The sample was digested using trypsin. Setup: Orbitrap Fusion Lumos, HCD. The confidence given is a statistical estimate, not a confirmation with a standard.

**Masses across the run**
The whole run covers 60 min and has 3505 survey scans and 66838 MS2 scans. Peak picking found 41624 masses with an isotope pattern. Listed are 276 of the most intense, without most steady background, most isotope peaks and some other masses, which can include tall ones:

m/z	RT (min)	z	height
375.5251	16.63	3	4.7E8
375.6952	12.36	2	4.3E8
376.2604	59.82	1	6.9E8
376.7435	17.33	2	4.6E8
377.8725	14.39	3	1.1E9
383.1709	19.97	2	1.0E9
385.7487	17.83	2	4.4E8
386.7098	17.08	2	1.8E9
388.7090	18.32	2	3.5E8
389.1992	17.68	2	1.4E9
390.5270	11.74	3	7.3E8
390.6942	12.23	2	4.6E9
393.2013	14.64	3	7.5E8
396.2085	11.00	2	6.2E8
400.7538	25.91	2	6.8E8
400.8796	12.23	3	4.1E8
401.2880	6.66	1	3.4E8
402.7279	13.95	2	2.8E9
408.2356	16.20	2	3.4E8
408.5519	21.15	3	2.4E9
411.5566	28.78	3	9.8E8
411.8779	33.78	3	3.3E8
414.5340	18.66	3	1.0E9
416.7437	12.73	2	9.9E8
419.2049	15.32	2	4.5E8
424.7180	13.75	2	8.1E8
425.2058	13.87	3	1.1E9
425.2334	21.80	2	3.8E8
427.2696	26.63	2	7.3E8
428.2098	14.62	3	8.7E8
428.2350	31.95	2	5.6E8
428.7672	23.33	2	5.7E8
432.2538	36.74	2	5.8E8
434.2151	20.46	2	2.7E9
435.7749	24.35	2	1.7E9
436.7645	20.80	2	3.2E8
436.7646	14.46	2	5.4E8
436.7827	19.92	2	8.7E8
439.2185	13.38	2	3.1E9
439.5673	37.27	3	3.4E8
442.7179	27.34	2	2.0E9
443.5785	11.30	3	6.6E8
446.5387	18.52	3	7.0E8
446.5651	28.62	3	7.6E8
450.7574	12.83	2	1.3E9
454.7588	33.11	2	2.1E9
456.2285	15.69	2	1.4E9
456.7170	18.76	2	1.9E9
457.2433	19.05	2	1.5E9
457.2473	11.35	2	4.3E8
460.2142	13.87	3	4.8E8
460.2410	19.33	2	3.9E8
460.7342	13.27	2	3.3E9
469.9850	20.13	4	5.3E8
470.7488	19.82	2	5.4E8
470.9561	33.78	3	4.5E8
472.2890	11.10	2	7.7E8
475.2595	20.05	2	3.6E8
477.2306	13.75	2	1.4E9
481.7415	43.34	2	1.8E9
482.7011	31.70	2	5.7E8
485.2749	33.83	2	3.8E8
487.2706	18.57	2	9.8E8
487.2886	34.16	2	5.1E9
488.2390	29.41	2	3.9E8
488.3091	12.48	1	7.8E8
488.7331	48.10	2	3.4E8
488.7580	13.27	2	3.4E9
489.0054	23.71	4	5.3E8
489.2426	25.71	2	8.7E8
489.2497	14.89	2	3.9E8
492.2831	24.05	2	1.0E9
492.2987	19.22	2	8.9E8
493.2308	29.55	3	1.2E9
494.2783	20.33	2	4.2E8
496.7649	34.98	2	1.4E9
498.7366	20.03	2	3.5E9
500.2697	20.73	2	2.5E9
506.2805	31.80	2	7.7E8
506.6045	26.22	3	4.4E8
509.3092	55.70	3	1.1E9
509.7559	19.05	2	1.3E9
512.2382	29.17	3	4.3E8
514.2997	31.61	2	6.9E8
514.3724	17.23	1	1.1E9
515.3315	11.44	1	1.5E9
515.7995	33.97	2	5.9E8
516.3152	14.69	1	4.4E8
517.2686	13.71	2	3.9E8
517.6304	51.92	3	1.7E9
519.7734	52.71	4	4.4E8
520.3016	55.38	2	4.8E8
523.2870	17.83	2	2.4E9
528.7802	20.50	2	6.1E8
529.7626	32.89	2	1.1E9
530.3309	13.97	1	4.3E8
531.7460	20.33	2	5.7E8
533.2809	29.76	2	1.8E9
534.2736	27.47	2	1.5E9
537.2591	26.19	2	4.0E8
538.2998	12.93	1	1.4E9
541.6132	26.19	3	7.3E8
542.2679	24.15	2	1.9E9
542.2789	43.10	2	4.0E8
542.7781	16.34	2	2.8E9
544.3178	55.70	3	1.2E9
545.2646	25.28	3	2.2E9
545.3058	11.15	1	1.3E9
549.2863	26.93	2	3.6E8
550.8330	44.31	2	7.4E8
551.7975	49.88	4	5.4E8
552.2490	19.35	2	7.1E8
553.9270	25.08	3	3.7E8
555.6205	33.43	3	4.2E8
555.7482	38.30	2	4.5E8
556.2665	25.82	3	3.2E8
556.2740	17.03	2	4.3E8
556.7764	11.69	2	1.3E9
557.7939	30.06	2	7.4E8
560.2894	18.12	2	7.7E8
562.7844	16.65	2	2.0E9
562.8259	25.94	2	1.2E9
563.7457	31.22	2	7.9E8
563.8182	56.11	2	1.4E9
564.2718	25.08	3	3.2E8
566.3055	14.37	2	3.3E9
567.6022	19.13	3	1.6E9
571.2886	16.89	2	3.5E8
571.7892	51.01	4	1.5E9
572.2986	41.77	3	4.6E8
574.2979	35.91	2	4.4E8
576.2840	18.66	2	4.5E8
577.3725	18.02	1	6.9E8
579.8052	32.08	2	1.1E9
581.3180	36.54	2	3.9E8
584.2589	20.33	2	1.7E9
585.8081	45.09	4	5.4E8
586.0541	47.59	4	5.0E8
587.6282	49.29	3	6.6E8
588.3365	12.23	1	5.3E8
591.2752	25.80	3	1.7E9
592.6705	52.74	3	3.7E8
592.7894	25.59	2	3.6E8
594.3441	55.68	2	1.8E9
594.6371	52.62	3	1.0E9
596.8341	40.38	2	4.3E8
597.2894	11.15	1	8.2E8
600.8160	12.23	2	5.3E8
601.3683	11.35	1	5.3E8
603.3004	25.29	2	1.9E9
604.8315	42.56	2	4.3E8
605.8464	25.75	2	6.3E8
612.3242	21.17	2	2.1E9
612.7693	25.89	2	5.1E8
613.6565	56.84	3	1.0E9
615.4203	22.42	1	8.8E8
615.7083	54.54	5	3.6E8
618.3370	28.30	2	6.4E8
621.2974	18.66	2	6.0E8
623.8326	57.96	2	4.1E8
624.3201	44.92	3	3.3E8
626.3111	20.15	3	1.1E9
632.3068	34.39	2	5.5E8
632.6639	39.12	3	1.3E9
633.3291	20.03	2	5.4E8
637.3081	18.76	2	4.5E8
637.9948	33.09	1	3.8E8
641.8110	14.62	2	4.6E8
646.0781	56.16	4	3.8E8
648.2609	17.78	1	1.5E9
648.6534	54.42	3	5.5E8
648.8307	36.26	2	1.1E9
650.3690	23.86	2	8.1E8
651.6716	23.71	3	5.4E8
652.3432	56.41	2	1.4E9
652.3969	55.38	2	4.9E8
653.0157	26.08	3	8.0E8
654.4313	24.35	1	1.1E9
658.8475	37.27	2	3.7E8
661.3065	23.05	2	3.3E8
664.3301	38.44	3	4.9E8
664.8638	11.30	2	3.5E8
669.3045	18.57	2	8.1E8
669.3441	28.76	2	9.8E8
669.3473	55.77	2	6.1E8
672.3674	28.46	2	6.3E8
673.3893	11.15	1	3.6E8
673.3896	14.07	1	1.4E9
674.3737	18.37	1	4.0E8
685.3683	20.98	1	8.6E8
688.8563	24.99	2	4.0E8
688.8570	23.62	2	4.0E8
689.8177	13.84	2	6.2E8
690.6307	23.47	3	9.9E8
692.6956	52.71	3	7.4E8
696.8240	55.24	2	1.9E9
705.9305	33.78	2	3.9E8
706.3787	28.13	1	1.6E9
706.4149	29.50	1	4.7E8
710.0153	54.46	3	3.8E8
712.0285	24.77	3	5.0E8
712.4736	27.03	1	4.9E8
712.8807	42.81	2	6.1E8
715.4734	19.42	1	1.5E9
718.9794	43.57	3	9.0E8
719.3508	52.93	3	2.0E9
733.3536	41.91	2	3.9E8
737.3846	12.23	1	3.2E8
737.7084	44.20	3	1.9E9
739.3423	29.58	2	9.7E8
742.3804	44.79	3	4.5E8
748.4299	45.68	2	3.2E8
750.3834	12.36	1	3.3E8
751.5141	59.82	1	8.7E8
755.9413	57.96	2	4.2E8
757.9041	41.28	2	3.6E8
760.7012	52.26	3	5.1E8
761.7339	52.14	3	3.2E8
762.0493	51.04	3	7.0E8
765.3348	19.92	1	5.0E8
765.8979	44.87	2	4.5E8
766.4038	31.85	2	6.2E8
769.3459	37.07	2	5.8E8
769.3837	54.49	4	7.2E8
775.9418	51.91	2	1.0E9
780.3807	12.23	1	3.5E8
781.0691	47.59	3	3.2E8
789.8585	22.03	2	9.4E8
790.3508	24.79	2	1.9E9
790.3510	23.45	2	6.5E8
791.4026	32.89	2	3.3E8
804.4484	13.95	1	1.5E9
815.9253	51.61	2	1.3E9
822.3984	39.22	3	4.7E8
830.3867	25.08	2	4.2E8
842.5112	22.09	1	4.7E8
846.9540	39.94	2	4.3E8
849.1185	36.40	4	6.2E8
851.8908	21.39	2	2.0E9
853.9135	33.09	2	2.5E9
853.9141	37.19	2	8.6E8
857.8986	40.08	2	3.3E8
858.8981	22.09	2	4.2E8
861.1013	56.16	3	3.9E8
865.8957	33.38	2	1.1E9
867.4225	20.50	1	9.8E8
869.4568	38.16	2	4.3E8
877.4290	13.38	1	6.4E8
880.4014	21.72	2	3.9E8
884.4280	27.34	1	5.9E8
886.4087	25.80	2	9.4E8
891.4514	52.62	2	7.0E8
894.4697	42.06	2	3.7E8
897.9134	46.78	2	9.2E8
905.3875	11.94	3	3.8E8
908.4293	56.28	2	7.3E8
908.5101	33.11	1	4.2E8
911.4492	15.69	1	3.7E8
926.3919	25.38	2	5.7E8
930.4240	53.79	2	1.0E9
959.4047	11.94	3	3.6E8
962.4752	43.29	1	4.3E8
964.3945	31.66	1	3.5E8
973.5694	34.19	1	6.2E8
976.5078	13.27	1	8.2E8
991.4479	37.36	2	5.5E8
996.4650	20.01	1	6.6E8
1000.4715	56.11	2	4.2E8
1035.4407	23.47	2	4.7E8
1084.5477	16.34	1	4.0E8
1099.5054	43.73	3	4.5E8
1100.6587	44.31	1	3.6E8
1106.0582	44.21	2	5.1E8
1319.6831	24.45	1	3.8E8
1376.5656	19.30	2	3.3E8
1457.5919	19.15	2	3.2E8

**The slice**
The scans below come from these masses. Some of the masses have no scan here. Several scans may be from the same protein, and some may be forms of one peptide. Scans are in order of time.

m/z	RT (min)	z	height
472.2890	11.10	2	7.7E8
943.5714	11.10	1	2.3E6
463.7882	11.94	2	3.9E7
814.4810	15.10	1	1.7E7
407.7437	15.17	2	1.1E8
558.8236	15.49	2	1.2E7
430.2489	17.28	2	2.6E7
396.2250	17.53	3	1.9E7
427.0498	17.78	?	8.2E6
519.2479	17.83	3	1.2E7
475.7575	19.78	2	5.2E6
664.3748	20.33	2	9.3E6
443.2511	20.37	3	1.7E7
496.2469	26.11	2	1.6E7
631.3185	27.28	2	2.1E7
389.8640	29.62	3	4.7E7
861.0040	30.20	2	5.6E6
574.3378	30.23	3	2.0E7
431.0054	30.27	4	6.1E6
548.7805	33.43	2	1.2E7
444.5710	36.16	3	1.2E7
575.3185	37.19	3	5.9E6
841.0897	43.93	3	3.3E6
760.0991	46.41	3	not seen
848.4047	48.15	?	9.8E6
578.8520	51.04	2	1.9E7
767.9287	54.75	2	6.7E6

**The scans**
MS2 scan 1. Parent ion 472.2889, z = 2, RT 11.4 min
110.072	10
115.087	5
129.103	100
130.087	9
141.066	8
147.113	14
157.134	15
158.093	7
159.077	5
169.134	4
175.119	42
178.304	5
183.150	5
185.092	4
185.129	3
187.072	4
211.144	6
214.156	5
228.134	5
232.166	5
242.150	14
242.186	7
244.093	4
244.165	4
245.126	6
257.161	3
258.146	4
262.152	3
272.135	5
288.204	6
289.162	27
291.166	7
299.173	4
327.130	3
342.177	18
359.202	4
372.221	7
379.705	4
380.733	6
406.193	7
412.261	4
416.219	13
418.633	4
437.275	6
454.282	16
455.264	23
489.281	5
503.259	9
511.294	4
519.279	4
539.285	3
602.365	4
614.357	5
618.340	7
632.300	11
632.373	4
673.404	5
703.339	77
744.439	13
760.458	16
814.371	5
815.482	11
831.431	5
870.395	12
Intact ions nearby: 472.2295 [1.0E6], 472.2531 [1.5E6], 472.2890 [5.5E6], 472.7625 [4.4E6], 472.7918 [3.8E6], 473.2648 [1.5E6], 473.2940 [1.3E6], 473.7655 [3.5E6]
Interpretation: KAAAIVTNR, 0.99
Assigned peaks: 175.119 (y1+), 289.162 (y2+), 489.281 (y4+), 602.365 (y5+), 673.404 (y6+), 744.439 (y7+), 815.482 (y8+), 158.093 (y1-NH3+), 272.135 (y2-NH3+)

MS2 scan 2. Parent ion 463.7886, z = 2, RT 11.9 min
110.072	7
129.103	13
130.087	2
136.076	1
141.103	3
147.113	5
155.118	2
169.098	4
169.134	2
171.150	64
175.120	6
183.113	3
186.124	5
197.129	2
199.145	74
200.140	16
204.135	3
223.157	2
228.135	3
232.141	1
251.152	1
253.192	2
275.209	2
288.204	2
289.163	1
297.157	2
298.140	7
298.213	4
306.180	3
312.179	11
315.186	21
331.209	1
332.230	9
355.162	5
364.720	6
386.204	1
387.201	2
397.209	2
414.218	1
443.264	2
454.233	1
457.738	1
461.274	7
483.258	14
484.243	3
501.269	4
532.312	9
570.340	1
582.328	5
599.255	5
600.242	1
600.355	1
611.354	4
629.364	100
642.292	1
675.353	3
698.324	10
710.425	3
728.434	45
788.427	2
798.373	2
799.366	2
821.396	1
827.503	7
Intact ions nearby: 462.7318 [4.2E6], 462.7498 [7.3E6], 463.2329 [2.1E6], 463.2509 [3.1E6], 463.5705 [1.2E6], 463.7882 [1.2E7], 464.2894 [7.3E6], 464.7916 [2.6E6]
Interpretation: VVVPAEGKK, 0.99
Assigned peaks: 147.113 (y1+), 275.209 (y2+), 332.230 (y3+), 461.274 (y4+), 532.312 (y5+), 629.364 (y6+), 315.186 (y6++), 728.434 (y7+), 364.720 (y7++), 827.503 (y8+), 199.145 (b2+), 298.213 (b3+), 129.103 (y1-H2O+), 130.087 (y1-NH3+), 443.264 (y4-H2O+), 611.354 (y6-H2O+), 306.180 (y6-H2O++), 710.425 (y7-H2O+), 171.150 (a2+), 141.103 (int PA-CO), 169.098 (int PA), 169.134 (int VP-CO), 186.124 (int GK), 197.129 (int VP), 298.140 (int PAE), 355.162 (int PAEG), 386.204 (int AEGK), 397.209 (int VPAE), 483.258 (int PAEGK)

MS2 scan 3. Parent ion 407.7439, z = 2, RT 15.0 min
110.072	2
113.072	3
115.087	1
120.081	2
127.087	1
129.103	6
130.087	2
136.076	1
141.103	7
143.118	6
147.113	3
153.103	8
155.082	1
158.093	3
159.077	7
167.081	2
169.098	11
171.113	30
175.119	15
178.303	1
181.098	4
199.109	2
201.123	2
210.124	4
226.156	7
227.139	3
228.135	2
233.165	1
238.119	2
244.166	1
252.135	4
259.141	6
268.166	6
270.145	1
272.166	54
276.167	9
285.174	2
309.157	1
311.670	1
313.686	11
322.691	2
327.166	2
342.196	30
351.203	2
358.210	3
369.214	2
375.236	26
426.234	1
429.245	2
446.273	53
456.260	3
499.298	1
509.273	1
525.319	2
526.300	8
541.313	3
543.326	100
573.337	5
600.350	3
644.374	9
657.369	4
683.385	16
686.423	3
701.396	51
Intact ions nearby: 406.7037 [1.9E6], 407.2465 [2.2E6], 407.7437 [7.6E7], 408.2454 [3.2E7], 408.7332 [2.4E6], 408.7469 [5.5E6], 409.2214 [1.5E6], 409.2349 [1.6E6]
Interpretation: IGTPAVTR, 0.99
Assigned peaks: 175.119 (y1+), 276.167 (y2+), 375.236 (y3+), 446.273 (y4+), 543.326 (y5+), 272.166 (y5++), 644.374 (y6+), 322.691 (y6++), 701.396 (y7+), 351.203 (y7++), 171.113 (b2+), 369.214 (b4+), 158.093 (y1-NH3+), 259.141 (y2-NH3+), 358.210 (y3-NH3+), 429.245 (y4-NH3+), 525.319 (y5-H2O+), 526.300 (y5-NH3+), 313.686 (y6-H2O++), 683.385 (y7-H2O+), 342.196 (y7-H2O++), 153.103 (b2-H2O+), 143.118 (a2+), 244.166 (a3+), 141.103 (int PA-CO), 159.077 (int GT), 169.098 (int PA), 181.098 (int TP-H2O), 199.109 (int TP), 201.123 (int VT), 252.135 (int TPA-H2O), 268.166 (int PAV), 270.145 (int TPA), 327.166 (int GTPA)

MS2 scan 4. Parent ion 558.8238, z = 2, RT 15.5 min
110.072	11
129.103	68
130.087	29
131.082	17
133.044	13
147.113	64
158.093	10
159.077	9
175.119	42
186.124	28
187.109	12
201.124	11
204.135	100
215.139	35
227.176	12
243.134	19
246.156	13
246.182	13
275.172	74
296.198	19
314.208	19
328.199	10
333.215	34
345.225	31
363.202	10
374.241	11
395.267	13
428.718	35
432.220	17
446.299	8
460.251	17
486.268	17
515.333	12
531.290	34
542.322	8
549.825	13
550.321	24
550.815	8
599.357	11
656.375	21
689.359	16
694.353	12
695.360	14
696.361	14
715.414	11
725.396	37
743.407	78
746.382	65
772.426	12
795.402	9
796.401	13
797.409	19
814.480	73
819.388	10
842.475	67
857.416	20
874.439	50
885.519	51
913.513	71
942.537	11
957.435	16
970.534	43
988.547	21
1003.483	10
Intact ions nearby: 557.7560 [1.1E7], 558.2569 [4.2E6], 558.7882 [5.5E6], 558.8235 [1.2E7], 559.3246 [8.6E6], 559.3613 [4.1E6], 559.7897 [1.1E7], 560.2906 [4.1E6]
Interpretation: RVTELGSVAGK, 0.99
Assigned peaks: 147.113 (y1+), 204.135 (y2+), 275.172 (y3+), 374.241 (y4+), 486.268 (b4+), 599.357 (b5+), 656.375 (b6+), 743.407 (b7+), 842.475 (b8+), 913.513 (b9+), 970.534 (b10+), 129.103 (y1-H2O+), 130.087 (y1-NH3+), 186.124 (y2-H2O+), 187.109 (y2-NH3+), 942.537 (y10-H2O+), 725.396 (b7-H2O+), 363.202 (b7-H2O++), 715.414 (a7+), 814.480 (a8+), 885.519 (a9+)
Further peaks fit a co-eluting peptide: SAC[Carbamidomethyl]TYVGAER [z=2] - 159.077 (b2+), 175.119 (y1+), 432.220 (y4+), 531.290 (y5+), 694.353 (y6+), 795.402 (y7+)

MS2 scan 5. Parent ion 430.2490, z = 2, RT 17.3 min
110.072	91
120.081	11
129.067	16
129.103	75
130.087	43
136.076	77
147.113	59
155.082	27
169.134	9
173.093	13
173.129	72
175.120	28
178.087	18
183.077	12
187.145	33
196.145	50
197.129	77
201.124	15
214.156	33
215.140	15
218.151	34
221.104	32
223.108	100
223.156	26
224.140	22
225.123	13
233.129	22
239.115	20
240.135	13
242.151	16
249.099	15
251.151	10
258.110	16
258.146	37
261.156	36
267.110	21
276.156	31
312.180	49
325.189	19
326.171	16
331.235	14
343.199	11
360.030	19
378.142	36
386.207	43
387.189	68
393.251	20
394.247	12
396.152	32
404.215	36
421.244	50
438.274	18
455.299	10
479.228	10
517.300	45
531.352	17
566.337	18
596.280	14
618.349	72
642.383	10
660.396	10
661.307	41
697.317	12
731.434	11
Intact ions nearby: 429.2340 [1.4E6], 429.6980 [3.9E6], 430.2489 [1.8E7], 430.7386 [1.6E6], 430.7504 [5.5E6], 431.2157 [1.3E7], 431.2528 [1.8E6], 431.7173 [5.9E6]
Interpretation: [Carbamidomethyl]-ALTLQEK, 0.85
Assigned peaks: 147.113 (y1+), 276.156 (y2+), 404.215 (y3+), 517.300 (y4+), 618.349 (y5+), 731.434 (y6+), 129.067 (b1+), 242.151 (b2+), 343.199 (b3+), 129.103 (y1-H2O+), 130.087 (y1-NH3+), 258.146 (y2-H2O+), 386.207 (y3-H2O+), 387.189 (y3-NH3+), 224.140 (b2-H2O+), 325.189 (b3-H2O+), 438.274 (b4-H2O+), 566.337 (b5-H2O+), 214.156 (a2+), 421.244 (parent-H2O++)

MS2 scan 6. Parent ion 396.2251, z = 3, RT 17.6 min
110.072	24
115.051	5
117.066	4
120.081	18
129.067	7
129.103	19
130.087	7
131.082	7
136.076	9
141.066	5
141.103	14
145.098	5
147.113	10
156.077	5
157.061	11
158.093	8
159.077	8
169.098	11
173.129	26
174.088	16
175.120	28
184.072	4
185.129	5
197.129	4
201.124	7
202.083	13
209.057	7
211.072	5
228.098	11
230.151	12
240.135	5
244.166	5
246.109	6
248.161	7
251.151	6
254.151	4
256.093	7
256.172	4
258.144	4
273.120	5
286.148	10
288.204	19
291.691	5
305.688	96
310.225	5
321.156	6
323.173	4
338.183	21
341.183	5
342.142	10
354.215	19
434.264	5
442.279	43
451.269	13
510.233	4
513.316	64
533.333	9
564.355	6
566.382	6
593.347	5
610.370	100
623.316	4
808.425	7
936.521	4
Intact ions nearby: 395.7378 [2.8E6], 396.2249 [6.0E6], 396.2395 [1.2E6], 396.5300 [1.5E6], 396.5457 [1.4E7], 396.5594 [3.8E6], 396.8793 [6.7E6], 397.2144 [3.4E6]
Interpretation: LHKEDLIYR, 0.99
Assigned peaks: 175.120 (y1+), 338.183 (y2+), 451.269 (y3+), 564.355 (y4+), 808.425 (y6+), 936.521 (y7+), 251.151 (b2+), 623.316 (b5+), 158.093 (y1-NH3+), 321.156 (y2-NH3+), 110.072 (imm H), 136.076 (imm Y)

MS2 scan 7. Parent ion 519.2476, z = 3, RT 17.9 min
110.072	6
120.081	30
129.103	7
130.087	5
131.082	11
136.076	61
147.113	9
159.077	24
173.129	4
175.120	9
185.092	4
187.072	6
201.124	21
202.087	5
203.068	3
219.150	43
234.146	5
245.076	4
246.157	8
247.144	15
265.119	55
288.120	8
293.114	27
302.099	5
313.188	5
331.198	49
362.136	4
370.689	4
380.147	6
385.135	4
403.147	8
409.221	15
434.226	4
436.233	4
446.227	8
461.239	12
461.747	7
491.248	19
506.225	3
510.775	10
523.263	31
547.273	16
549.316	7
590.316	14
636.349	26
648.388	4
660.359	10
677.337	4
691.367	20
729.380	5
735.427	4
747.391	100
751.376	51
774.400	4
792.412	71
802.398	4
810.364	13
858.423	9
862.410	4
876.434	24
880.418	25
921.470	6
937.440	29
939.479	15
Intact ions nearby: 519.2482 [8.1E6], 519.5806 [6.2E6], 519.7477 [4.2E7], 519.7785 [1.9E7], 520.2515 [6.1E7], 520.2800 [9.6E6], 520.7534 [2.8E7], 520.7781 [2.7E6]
Interpretation: SDETHNHSVLFNR, 0.90
Assigned peaks: 175.120 (y1+), 436.233 (y3+), 549.316 (y4+), 648.388 (y5+), 735.427 (y6+), 677.337 (y11++), 203.068 (b2+), 110.072 (imm H), 120.081 (imm F)
Further peaks fit a co-eluting peptide: VFTTVGSAEK [z=2] - 147.113 (y1+), 247.144 (b2+), 434.226 (y4+), 491.248 (y5+), 590.316 (y6+), 691.367 (y7+), 792.412 (y8+), 939.479 (y9+)

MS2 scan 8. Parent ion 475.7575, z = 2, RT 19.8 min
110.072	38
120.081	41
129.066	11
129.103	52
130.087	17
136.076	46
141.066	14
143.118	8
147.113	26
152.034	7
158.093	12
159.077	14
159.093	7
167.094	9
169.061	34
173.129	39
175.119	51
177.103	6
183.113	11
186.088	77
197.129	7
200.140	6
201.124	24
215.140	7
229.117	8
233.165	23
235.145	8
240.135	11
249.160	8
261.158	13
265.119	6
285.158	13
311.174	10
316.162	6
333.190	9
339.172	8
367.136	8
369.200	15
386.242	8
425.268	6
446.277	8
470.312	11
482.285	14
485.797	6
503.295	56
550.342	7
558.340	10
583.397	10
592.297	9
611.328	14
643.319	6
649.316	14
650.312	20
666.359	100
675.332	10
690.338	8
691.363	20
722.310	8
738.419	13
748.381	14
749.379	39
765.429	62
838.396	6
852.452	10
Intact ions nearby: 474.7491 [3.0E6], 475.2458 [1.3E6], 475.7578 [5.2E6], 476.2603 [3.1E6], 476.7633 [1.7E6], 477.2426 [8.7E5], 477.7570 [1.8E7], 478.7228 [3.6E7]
Interpretation: GQVYGISAR, 0.99
Assigned peaks: 175.119 (y1+), 333.190 (y3+), 446.277 (y4+), 503.295 (y5+), 666.359 (y6+), 765.429 (y7+), 186.088 (b2+), 285.158 (b3+), 316.162 (y3-NH3+), 169.061 (b2-NH3+), 158.093 (a2+), 136.076 (imm Y)

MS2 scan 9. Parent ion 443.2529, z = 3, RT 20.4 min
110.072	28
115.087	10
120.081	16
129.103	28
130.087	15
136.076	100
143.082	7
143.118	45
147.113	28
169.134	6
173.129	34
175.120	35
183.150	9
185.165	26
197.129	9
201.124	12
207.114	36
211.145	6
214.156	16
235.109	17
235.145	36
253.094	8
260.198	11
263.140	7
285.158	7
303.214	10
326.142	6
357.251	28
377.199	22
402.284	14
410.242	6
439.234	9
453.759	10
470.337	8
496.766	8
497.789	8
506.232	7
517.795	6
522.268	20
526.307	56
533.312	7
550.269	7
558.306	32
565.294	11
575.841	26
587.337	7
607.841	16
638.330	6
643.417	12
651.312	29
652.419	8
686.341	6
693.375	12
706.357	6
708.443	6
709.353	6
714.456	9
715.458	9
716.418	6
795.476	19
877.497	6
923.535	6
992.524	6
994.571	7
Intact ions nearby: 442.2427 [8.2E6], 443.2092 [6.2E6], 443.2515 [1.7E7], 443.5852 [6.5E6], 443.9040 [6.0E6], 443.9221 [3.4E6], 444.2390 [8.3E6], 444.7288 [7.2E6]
Interpretation: VYAAQSTHLPLK, 0.99
Assigned peaks: 147.113 (y1+), 260.198 (y2+), 357.251 (y3+), 470.337 (y4+), 708.443 (y6+), 795.476 (y7+), 923.535 (y8+), 994.571 (y9+), 497.789 (y9++), 533.312 (y10++), 263.140 (b2+), 129.103 (y1-H2O+), 130.087 (y1-NH3+), 453.759 (y8-NH3++), 235.145 (a2+), 439.234 (int STHL), 110.072 (imm H), 136.076 (imm Y)

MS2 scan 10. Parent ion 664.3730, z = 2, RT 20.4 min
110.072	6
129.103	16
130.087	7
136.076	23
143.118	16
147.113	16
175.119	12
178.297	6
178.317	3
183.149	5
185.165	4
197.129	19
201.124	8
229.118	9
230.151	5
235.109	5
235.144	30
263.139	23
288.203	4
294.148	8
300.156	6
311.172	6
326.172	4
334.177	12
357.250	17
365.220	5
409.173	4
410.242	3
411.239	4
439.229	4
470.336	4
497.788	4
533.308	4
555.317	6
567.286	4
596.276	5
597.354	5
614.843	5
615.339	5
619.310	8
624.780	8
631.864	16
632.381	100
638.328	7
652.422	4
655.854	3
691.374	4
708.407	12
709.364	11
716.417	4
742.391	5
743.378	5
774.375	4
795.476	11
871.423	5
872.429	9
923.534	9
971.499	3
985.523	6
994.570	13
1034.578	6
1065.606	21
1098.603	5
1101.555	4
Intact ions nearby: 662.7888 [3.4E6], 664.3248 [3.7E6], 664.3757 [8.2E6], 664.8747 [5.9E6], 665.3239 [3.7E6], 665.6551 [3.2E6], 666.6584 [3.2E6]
The same neutral mass as scan 9, at another charge and at about the same time. Shared peaks include scan 9's y1+, y3+, y4+, y7+, y8+, y9+, y9++ and y10++.
Interpretation: VYAAQSTHLPLK, 0.99
Assigned peaks: 147.113 (y1+), 357.250 (y3+), 470.336 (y4+), 795.476 (y7+), 923.534 (y8+), 994.570 (y9+), 497.788 (y9++), 1065.606 (y10+), 533.308 (y10++), 614.843 (y11++), 263.139 (b2+), 334.177 (b3+), 971.499 (b9+), 129.103 (y1-H2O+), 130.087 (y1-NH3+), 235.144 (a2+), 655.854 (parent-NH3++), 439.229 (int STHL), 110.072 (imm H), 136.076 (imm Y)

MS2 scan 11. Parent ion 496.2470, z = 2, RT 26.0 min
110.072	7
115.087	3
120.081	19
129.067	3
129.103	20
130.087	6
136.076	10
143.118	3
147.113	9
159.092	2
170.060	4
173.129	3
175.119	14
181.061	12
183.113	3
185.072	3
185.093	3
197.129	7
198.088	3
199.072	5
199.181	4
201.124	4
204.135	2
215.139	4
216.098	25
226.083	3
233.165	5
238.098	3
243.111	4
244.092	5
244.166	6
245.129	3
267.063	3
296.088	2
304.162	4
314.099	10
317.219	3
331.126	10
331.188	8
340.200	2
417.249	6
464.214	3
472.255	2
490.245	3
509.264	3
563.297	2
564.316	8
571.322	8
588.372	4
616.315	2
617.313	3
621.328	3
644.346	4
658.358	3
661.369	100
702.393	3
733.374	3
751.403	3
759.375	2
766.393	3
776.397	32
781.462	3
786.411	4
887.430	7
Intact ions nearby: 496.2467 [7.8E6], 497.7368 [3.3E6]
Interpretation: SQDPFLER, 0.99
Assigned peaks: 175.119 (y1+), 304.162 (y2+), 417.249 (y3+), 564.316 (y4+), 661.369 (y5+), 331.188 (y5++), 776.397 (y6+), 216.098 (b2+), 331.126 (b3+), 644.346 (y5-NH3+), 759.375 (y6-NH3+), 887.430 (y7-NH3+), 198.088 (b2-H2O+), 199.072 (b2-NH3+), 314.099 (b3-NH3+), 244.092 (int QD), 245.129 (int PF), 120.081 (imm F)

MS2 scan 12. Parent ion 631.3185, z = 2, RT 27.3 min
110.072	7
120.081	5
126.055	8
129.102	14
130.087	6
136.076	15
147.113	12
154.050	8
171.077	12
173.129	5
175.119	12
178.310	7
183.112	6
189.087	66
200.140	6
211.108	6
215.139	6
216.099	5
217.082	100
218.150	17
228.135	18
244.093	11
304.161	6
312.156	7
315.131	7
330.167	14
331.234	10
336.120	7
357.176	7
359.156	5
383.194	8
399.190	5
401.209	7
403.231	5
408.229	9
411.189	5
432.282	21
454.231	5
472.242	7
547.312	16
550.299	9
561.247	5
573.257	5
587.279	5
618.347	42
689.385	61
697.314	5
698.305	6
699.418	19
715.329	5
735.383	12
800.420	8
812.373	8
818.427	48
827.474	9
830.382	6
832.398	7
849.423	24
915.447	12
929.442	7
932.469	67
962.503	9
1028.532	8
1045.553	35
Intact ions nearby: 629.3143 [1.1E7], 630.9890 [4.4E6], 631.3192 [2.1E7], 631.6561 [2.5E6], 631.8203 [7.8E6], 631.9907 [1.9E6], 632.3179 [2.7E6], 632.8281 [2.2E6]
Interpretation: SELNEAADTLAK, 0.99
Assigned peaks: 147.113 (y1+), 218.150 (y2+), 331.234 (y3+), 432.282 (y4+), 547.312 (y5+), 618.347 (y6+), 689.385 (y7+), 818.427 (y8+), 932.469 (y9+), 1045.553 (y10+), 217.082 (b2+), 330.167 (b3+), 573.257 (b5+), 715.329 (b7+), 129.102 (y1-H2O+), 130.087 (y1-NH3+), 200.140 (y2-H2O+), 800.420 (y8-H2O+), 915.447 (y9-NH3+), 1028.532 (y10-NH3+), 312.156 (b3-H2O+), 697.314 (b7-H2O+), 698.305 (b7-NH3+), 189.087 (a2+), 215.139 (int TL), 216.099 (int NE-CO), 228.135 (int LN), 244.093 (int NE), 315.131 (int NEA), 357.176 (int ELN), 359.156 (int AADT)

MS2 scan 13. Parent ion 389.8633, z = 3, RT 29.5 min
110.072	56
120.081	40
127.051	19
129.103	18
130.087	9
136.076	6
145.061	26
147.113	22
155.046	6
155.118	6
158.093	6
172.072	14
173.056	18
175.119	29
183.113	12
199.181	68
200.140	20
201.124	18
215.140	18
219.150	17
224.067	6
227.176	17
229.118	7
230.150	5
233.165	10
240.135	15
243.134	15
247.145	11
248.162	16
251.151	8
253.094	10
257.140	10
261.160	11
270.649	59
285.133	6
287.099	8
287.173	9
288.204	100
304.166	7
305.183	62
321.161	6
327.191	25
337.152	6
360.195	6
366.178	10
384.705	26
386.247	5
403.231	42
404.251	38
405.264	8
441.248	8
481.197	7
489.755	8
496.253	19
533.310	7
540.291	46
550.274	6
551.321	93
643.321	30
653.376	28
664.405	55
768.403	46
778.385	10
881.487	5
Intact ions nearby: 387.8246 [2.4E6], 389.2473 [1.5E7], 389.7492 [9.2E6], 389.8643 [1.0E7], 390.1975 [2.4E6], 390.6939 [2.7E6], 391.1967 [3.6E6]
Interpretation: N[Deamidated]GNIDLHDLR, 0.70; else NGN[Deamidated]IDLHDLR, 0.25
These differ only in where the modification sits.
Assigned peaks (first sequence): 175.119 (y1+), 288.204 (y2+), 403.231 (y3+), 540.291 (y4+), 270.649 (y4++), 653.376 (y5+), 327.191 (y5++), 768.403 (y6+), 384.705 (y6++), 881.487 (y7+), 441.248 (y7++), 173.056 (b2+), 287.099 (b3+), 158.093 (y1-NH3+), 489.755 (y8-NH3++), 155.046 (b2-H2O+), 145.061 (a2+), 366.178 (int DLH), 110.072 (imm H)

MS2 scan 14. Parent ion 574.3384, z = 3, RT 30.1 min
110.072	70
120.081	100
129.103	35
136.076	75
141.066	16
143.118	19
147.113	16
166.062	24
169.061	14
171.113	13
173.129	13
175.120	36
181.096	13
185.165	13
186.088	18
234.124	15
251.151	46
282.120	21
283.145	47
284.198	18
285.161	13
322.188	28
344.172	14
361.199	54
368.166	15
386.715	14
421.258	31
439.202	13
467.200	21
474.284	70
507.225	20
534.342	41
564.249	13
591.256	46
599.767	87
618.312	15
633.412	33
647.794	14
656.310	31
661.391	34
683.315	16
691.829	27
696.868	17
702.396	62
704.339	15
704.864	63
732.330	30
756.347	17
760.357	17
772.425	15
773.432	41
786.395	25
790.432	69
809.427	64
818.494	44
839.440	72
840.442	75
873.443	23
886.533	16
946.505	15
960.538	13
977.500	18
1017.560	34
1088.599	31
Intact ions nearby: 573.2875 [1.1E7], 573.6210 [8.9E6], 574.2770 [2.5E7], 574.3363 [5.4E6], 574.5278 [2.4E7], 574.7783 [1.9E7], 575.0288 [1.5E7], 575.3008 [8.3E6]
Interpretation: IHAVLVAGGVEAEKLSK, 0.99
Assigned peaks: 147.113 (y1+), 960.538 (y9+), 1017.560 (y10+), 1088.599 (y11+), 251.151 (b2+), 322.188 (b3+), 421.258 (b4+), 534.342 (b5+), 633.412 (b6+), 818.494 (b9+), 129.103 (y1-H2O+), 110.072 (imm H)

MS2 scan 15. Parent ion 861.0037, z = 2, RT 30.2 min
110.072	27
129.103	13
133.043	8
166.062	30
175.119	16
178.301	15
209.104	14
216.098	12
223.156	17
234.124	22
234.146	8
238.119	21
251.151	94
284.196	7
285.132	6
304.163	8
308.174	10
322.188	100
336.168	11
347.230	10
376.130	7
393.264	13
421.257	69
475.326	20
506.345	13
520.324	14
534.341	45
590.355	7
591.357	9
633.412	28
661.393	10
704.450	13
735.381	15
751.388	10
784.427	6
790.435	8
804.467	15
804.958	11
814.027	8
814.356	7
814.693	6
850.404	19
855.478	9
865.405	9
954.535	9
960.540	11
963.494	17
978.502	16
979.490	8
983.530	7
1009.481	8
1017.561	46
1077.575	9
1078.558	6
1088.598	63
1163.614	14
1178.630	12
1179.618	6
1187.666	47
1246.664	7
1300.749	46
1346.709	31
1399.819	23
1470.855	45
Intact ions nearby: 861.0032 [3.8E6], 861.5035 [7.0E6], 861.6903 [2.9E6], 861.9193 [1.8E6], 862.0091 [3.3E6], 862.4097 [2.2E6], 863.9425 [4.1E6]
The same neutral mass as scan 14, in a different charge state and at about the same time. Shared peaks include that scan's b2+, b3+, b4+, b5+, b6+, y9+, y10+ and y11+.
Interpretation: IHAVLVAGGVEAEKLSK, 0.99
Assigned peaks: 234.146 (y2+), 347.230 (y3+), 475.326 (y4+), 960.540 (y9+), 1017.561 (y10+), 1088.598 (y11+), 1187.666 (y12+), 1300.749 (y13+), 1399.819 (y14+), 1470.855 (y15+), 804.467 (y16++), 251.151 (b2+), 322.188 (b3+), 421.257 (b4+), 534.341 (b5+), 633.412 (b6+), 704.450 (b7+), 129.103 (y1-H2O+), 223.156 (a2+), 393.264 (a4+), 506.345 (a5+), 209.104 (int HA), 284.196 (int AVL), 308.174 (int HAV), 110.072 (imm H)

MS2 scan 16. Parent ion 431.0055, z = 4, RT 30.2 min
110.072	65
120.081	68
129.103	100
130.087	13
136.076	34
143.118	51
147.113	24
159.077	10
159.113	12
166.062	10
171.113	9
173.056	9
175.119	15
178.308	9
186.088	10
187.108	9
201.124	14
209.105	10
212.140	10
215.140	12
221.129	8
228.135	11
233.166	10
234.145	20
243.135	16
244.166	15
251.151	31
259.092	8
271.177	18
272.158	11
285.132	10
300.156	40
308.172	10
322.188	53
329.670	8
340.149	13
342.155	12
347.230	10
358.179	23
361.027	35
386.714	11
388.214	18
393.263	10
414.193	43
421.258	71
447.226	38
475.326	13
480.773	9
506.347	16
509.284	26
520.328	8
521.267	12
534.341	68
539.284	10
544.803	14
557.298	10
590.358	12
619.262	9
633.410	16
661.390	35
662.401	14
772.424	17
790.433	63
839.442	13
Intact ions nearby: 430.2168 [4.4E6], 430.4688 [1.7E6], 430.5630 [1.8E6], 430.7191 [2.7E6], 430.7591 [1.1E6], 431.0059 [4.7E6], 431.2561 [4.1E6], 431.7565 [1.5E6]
The same neutral mass as scan 15, in a different charge state and at about the same time. Recurring here: scan 15's b2+, b3+, b4+, b5+, b6+, y2+, y3+ and y4+.
Interpretation: IHAVLVAGGVEAEKLSK, 0.99
Assigned peaks: 147.113 (y1+), 234.145 (y2+), 347.230 (y3+), 475.326 (y4+), 159.113 (y4+++), 480.773 (y9++), 509.284 (y10++), 544.803 (y11++), 251.151 (b2+), 322.188 (b3+), 421.258 (b4+), 534.341 (b5+), 633.410 (b6+), 129.103 (y1-H2O+), 130.087 (y1-NH3+), 393.263 (a4+), 506.347 (a5+), 186.088 (int AGG), 228.135 (int VAG), 300.156 (int VEA), 308.172 (int HAV), 110.072 (imm H)

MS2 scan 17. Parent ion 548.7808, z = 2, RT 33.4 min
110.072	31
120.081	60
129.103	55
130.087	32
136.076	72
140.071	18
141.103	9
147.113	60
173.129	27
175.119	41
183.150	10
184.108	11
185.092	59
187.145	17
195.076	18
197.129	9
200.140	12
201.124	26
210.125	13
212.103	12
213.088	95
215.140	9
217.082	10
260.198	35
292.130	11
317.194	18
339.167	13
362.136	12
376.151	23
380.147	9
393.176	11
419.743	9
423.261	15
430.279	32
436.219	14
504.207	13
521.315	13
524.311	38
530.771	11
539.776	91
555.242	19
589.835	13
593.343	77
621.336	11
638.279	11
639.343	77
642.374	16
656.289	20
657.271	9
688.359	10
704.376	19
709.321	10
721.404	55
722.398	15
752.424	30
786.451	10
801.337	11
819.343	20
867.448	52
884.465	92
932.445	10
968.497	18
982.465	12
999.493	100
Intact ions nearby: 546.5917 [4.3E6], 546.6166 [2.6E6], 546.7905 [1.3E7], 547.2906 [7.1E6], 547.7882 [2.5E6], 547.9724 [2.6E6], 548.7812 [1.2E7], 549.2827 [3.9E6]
Interpretation: QTDIDTYLK, 0.99
Assigned peaks: 147.113 (y1+), 260.198 (y2+), 423.261 (y3+), 524.311 (y4+), 639.343 (y5+), 752.424 (y6+), 867.448 (y7+), 968.497 (y8+), 129.103 (y1-H2O+), 130.087 (y1-NH3+), 212.103 (b2-H2O+), 213.088 (b2-NH3+), 555.242 (b5-H2O+), 656.289 (b6-H2O+), 657.271 (b6-NH3+), 932.445 (b8-H2O+), 539.776 (parent-H2O++), 362.136 (int DTY-H2O), 380.147 (int DTY), 136.076 (imm Y)

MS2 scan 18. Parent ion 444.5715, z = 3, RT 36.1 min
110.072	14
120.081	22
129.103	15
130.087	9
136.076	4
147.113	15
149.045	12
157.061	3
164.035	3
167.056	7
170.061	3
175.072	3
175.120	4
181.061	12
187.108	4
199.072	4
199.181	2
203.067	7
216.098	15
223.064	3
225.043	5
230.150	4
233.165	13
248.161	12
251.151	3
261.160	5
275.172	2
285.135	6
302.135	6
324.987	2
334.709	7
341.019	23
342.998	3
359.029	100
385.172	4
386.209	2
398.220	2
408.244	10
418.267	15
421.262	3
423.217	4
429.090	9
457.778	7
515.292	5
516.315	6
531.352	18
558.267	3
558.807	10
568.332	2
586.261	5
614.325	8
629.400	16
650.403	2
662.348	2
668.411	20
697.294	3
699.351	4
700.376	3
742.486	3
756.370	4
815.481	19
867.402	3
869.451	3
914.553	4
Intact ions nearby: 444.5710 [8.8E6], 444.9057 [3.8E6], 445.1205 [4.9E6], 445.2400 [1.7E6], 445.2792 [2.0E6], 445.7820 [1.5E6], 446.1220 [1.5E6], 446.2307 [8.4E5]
Interpretation: SQSDVFHLGLTK, 0.99
Assigned peaks: 147.113 (y1+), 248.161 (y2+), 418.267 (y4+), 531.352 (y5+), 668.411 (y6+), 334.709 (y6++), 815.481 (y7+), 408.244 (y7++), 914.553 (y8+), 457.778 (y8++), 515.292 (y9++), 558.807 (y10++), 216.098 (b2+), 129.103 (y1-H2O+), 130.087 (y1-NH3+), 230.150 (y2-H2O+), 650.403 (y6-H2O+), 614.325 (y11-NH3++), 199.072 (b2-NH3+), 302.135 (int SDV), 398.220 (int FHL), 110.072 (imm H), 120.081 (imm F)

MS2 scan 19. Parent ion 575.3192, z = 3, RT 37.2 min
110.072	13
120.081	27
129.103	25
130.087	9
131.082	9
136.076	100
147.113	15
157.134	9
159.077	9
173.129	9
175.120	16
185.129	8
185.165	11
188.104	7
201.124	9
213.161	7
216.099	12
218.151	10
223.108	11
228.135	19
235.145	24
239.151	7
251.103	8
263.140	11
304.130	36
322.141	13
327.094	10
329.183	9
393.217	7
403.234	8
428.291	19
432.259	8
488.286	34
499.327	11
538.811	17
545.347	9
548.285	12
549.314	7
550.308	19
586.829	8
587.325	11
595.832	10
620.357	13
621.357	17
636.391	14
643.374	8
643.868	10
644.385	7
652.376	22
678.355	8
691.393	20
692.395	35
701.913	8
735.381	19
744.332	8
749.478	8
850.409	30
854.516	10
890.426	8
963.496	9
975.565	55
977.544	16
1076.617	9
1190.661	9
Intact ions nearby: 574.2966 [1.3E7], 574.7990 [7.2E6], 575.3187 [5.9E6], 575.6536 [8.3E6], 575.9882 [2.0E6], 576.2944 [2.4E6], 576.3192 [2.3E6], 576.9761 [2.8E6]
Interpretation: ASYVLNTPEIHAPLAK, 0.99
Assigned peaks: 147.113 (y1+), 218.151 (y2+), 428.291 (y4+), 499.327 (y5+), 636.391 (y6+), 749.478 (y7+), 975.565 (y9+), 488.286 (y9++), 1076.617 (y10+), 538.811 (y10++), 1190.661 (y11+), 595.832 (y11++), 652.376 (y12++), 701.913 (y13++), 159.077 (b2+), 322.141 (b3+), 129.103 (y1-H2O+), 130.087 (y1-NH3+), 201.124 (y2-NH3+), 586.829 (y11-H2O++), 587.325 (y11-NH3++), 643.374 (y12-H2O++), 643.868 (y12-NH3++), 304.130 (b3-H2O+), 131.082 (a2+), 157.134 (int LA-CO), 185.129 (int LA), 185.165 (int VL-CO), 188.104 (int NT-CO), 213.161 (int VL), 216.099 (int NT), 223.108 (int SY-CO), 228.135 (int LN), 235.145 (int YV-CO), 251.103 (int SY), 263.140 (int YV), 329.183 (int LNT), 548.285 (int PEIHA), 110.072 (imm H), 136.076 (imm Y)

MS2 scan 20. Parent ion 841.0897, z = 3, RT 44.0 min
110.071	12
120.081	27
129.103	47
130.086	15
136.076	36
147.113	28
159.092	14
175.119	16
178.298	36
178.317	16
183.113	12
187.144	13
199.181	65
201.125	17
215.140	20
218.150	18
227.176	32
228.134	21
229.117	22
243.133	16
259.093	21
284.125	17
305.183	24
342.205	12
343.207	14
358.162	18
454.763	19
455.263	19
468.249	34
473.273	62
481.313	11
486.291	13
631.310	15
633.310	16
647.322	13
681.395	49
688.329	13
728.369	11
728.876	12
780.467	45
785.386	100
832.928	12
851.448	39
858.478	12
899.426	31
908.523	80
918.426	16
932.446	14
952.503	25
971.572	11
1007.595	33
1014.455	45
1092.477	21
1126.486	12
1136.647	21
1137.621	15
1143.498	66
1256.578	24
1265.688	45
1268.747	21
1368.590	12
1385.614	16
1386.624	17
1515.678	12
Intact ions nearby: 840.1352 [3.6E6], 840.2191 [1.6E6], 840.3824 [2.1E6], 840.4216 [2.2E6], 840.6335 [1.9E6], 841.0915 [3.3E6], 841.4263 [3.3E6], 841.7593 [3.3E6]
Interpretation: KPLAAAEVQVEEIEDNPGYYSAK, 0.99
Assigned peaks: 147.113 (y1+), 218.150 (y2+), 305.183 (y3+), 468.249 (y4+), 631.310 (y5+), 688.329 (y6+), 785.386 (y7+), 899.426 (y8+), 1014.455 (y9+), 1143.498 (y10+), 1256.578 (y11+), 1385.614 (y12+), 481.313 (b5+), 681.395 (b7+), 780.467 (b8+), 908.523 (b9+), 454.763 (b9++), 1007.595 (b10+), 1136.647 (b11+), 1265.688 (b12+), 129.103 (y1-H2O+), 130.086 (y1-NH3+), 201.125 (y2-NH3+), 1126.486 (y10-NH3+), 1368.590 (y12-NH3+), 215.140 (int EI-CO), 228.134 (int VQ), 229.117 (int EV), 243.133 (int EI), 259.093 (int EE), 358.162 (int VEE), 136.076 (imm Y), 455.263 (b9++ isotope), 1386.624 (y12+ isotope)

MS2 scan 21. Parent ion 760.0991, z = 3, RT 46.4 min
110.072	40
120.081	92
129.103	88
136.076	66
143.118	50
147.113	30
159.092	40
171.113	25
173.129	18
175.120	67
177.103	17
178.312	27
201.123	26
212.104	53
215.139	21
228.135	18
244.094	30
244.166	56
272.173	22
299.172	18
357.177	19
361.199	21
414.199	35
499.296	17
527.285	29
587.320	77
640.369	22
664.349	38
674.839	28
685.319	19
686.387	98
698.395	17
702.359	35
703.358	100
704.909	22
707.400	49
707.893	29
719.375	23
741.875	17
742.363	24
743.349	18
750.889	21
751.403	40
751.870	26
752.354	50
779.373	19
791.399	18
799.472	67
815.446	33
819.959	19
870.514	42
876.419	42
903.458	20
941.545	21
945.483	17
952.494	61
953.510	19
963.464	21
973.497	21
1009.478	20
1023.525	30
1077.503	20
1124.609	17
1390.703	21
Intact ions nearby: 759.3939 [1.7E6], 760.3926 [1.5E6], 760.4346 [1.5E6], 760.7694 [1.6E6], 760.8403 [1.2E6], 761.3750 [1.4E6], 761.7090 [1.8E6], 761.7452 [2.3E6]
Interpretation: AVQDIILKN[Deamidated]GGLNAAIVGQSAPK, 0.75; else AVQDIILKNGGLN[Deamidated]AAIVGQSAPK, 0.15
These differ only in where the modification sits.
Assigned peaks (first sequence): 147.113 (y1+), 244.166 (y2+), 587.320 (y6+), 686.387 (y7+), 799.472 (y8+), 870.514 (y9+), 941.545 (y10+), 819.959 (y17++), 171.113 (b2+), 299.172 (b3+), 414.199 (b4+), 527.285 (b5+), 640.369 (b6+), 129.103 (y1-H2O+), 143.118 (a2+), 228.135 (int GGL), 357.177 (int QDI)

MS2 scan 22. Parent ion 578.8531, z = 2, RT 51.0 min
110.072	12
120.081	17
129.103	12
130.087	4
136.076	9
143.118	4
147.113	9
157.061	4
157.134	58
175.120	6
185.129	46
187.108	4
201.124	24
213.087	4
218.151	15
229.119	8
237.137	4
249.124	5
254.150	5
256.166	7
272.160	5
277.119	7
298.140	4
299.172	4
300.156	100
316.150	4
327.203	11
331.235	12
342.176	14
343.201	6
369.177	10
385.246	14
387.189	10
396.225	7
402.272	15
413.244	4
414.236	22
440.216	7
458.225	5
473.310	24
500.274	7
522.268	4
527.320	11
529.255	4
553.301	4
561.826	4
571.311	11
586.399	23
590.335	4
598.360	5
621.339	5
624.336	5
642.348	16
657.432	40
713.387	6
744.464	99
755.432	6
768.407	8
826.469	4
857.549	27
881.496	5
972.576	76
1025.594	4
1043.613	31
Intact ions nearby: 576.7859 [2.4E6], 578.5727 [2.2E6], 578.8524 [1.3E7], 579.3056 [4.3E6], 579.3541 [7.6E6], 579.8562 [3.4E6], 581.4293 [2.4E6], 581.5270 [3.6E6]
Interpretation: LADLSAIAAIAK, 0.99
Assigned peaks: 147.113 (y1+), 218.151 (y2+), 331.235 (y3+), 402.272 (y4+), 473.310 (y5+), 586.399 (y6+), 657.432 (y7+), 744.464 (y8+), 857.549 (y9+), 972.576 (y10+), 1043.613 (y11+), 185.129 (b2+), 300.156 (b3+), 413.244 (b4+), 500.274 (b5+), 571.311 (b6+), 755.432 (b8+), 826.469 (b9+), 129.103 (y1-H2O+), 130.087 (y1-NH3+), 201.124 (y2-NH3+), 385.246 (y4-NH3+), 1025.594 (y11-H2O+), 553.301 (b6-H2O+), 157.134 (a2+), 272.160 (a3+), 229.119 (int DL), 256.166 (int AIA), 298.140 (int DLS-H2O), 316.150 (int DLS), 327.203 (int AIAA), 343.201 (int SAIA), 387.189 (int ADLS)

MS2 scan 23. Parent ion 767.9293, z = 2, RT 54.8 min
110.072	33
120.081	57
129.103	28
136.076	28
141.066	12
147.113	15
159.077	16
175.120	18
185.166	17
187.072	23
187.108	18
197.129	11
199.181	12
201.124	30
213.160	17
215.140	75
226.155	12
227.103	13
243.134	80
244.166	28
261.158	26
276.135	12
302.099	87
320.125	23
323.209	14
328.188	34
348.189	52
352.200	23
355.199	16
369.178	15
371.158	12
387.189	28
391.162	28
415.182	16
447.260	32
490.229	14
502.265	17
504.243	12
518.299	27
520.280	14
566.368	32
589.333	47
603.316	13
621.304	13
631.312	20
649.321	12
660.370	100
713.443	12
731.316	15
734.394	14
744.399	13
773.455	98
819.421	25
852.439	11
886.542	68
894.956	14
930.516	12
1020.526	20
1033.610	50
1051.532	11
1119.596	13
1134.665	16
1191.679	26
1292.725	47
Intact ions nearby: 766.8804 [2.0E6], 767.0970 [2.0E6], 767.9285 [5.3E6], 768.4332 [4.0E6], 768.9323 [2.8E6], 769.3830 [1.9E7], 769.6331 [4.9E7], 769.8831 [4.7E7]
Interpretation: IETGTFLIAAAVSGGK, 0.99
Assigned peaks: 147.113 (y1+), 261.158 (y3+), 348.189 (y4+), 447.260 (y5+), 518.299 (y6+), 589.333 (y7+), 660.370 (y8+), 773.455 (y9+), 886.542 (y10+), 1033.610 (y11+), 1134.665 (y12+), 1191.679 (y13+), 1292.725 (y14+), 243.134 (b2+), 649.321 (b6+), 129.103 (y1-H2O+), 187.108 (y2-NH3+), 631.312 (b6-H2O+), 744.399 (b7-H2O+), 215.140 (a2+), 141.066 (int TG-H2O), 159.077 (int TG), 120.081 (imm F)

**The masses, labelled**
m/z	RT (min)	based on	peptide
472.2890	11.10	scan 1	KAAAIVTNR
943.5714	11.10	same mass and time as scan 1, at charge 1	KAAAIVTNR
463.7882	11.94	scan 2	VVVPAEGKK
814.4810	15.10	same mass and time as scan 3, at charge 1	IGTPAVTR
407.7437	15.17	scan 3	IGTPAVTR
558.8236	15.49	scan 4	RVTELGSVAGK
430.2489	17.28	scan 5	[Carbamidomethyl]-ALTLQEK
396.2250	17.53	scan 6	LHKEDLIYR
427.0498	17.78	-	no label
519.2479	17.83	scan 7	SDETHNHSVLFNR
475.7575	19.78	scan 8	GQVYGISAR
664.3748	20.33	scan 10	VYAAQSTHLPLK
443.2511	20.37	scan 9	VYAAQSTHLPLK
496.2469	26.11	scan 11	SQDPFLER
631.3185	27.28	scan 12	SELNEAADTLAK
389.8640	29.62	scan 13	N[Deamidated]GNIDLHDLR (site uncertain)
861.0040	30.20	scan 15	IHAVLVAGGVEAEKLSK
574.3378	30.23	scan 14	IHAVLVAGGVEAEKLSK
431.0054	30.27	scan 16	IHAVLVAGGVEAEKLSK
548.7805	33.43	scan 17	QTDIDTYLK
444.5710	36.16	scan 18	SQSDVFHLGLTK
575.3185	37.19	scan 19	ASYVLNTPEIHAPLAK
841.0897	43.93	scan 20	KPLAAAEVQVEEIEDNPGYYSAK
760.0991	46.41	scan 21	AVQDIILKN[Deamidated]GGLNAAIVGQSAPK (site uncertain)
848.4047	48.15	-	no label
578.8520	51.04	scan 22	LADLSAIAAIAK
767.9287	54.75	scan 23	IETGTFLIAAAVSGGK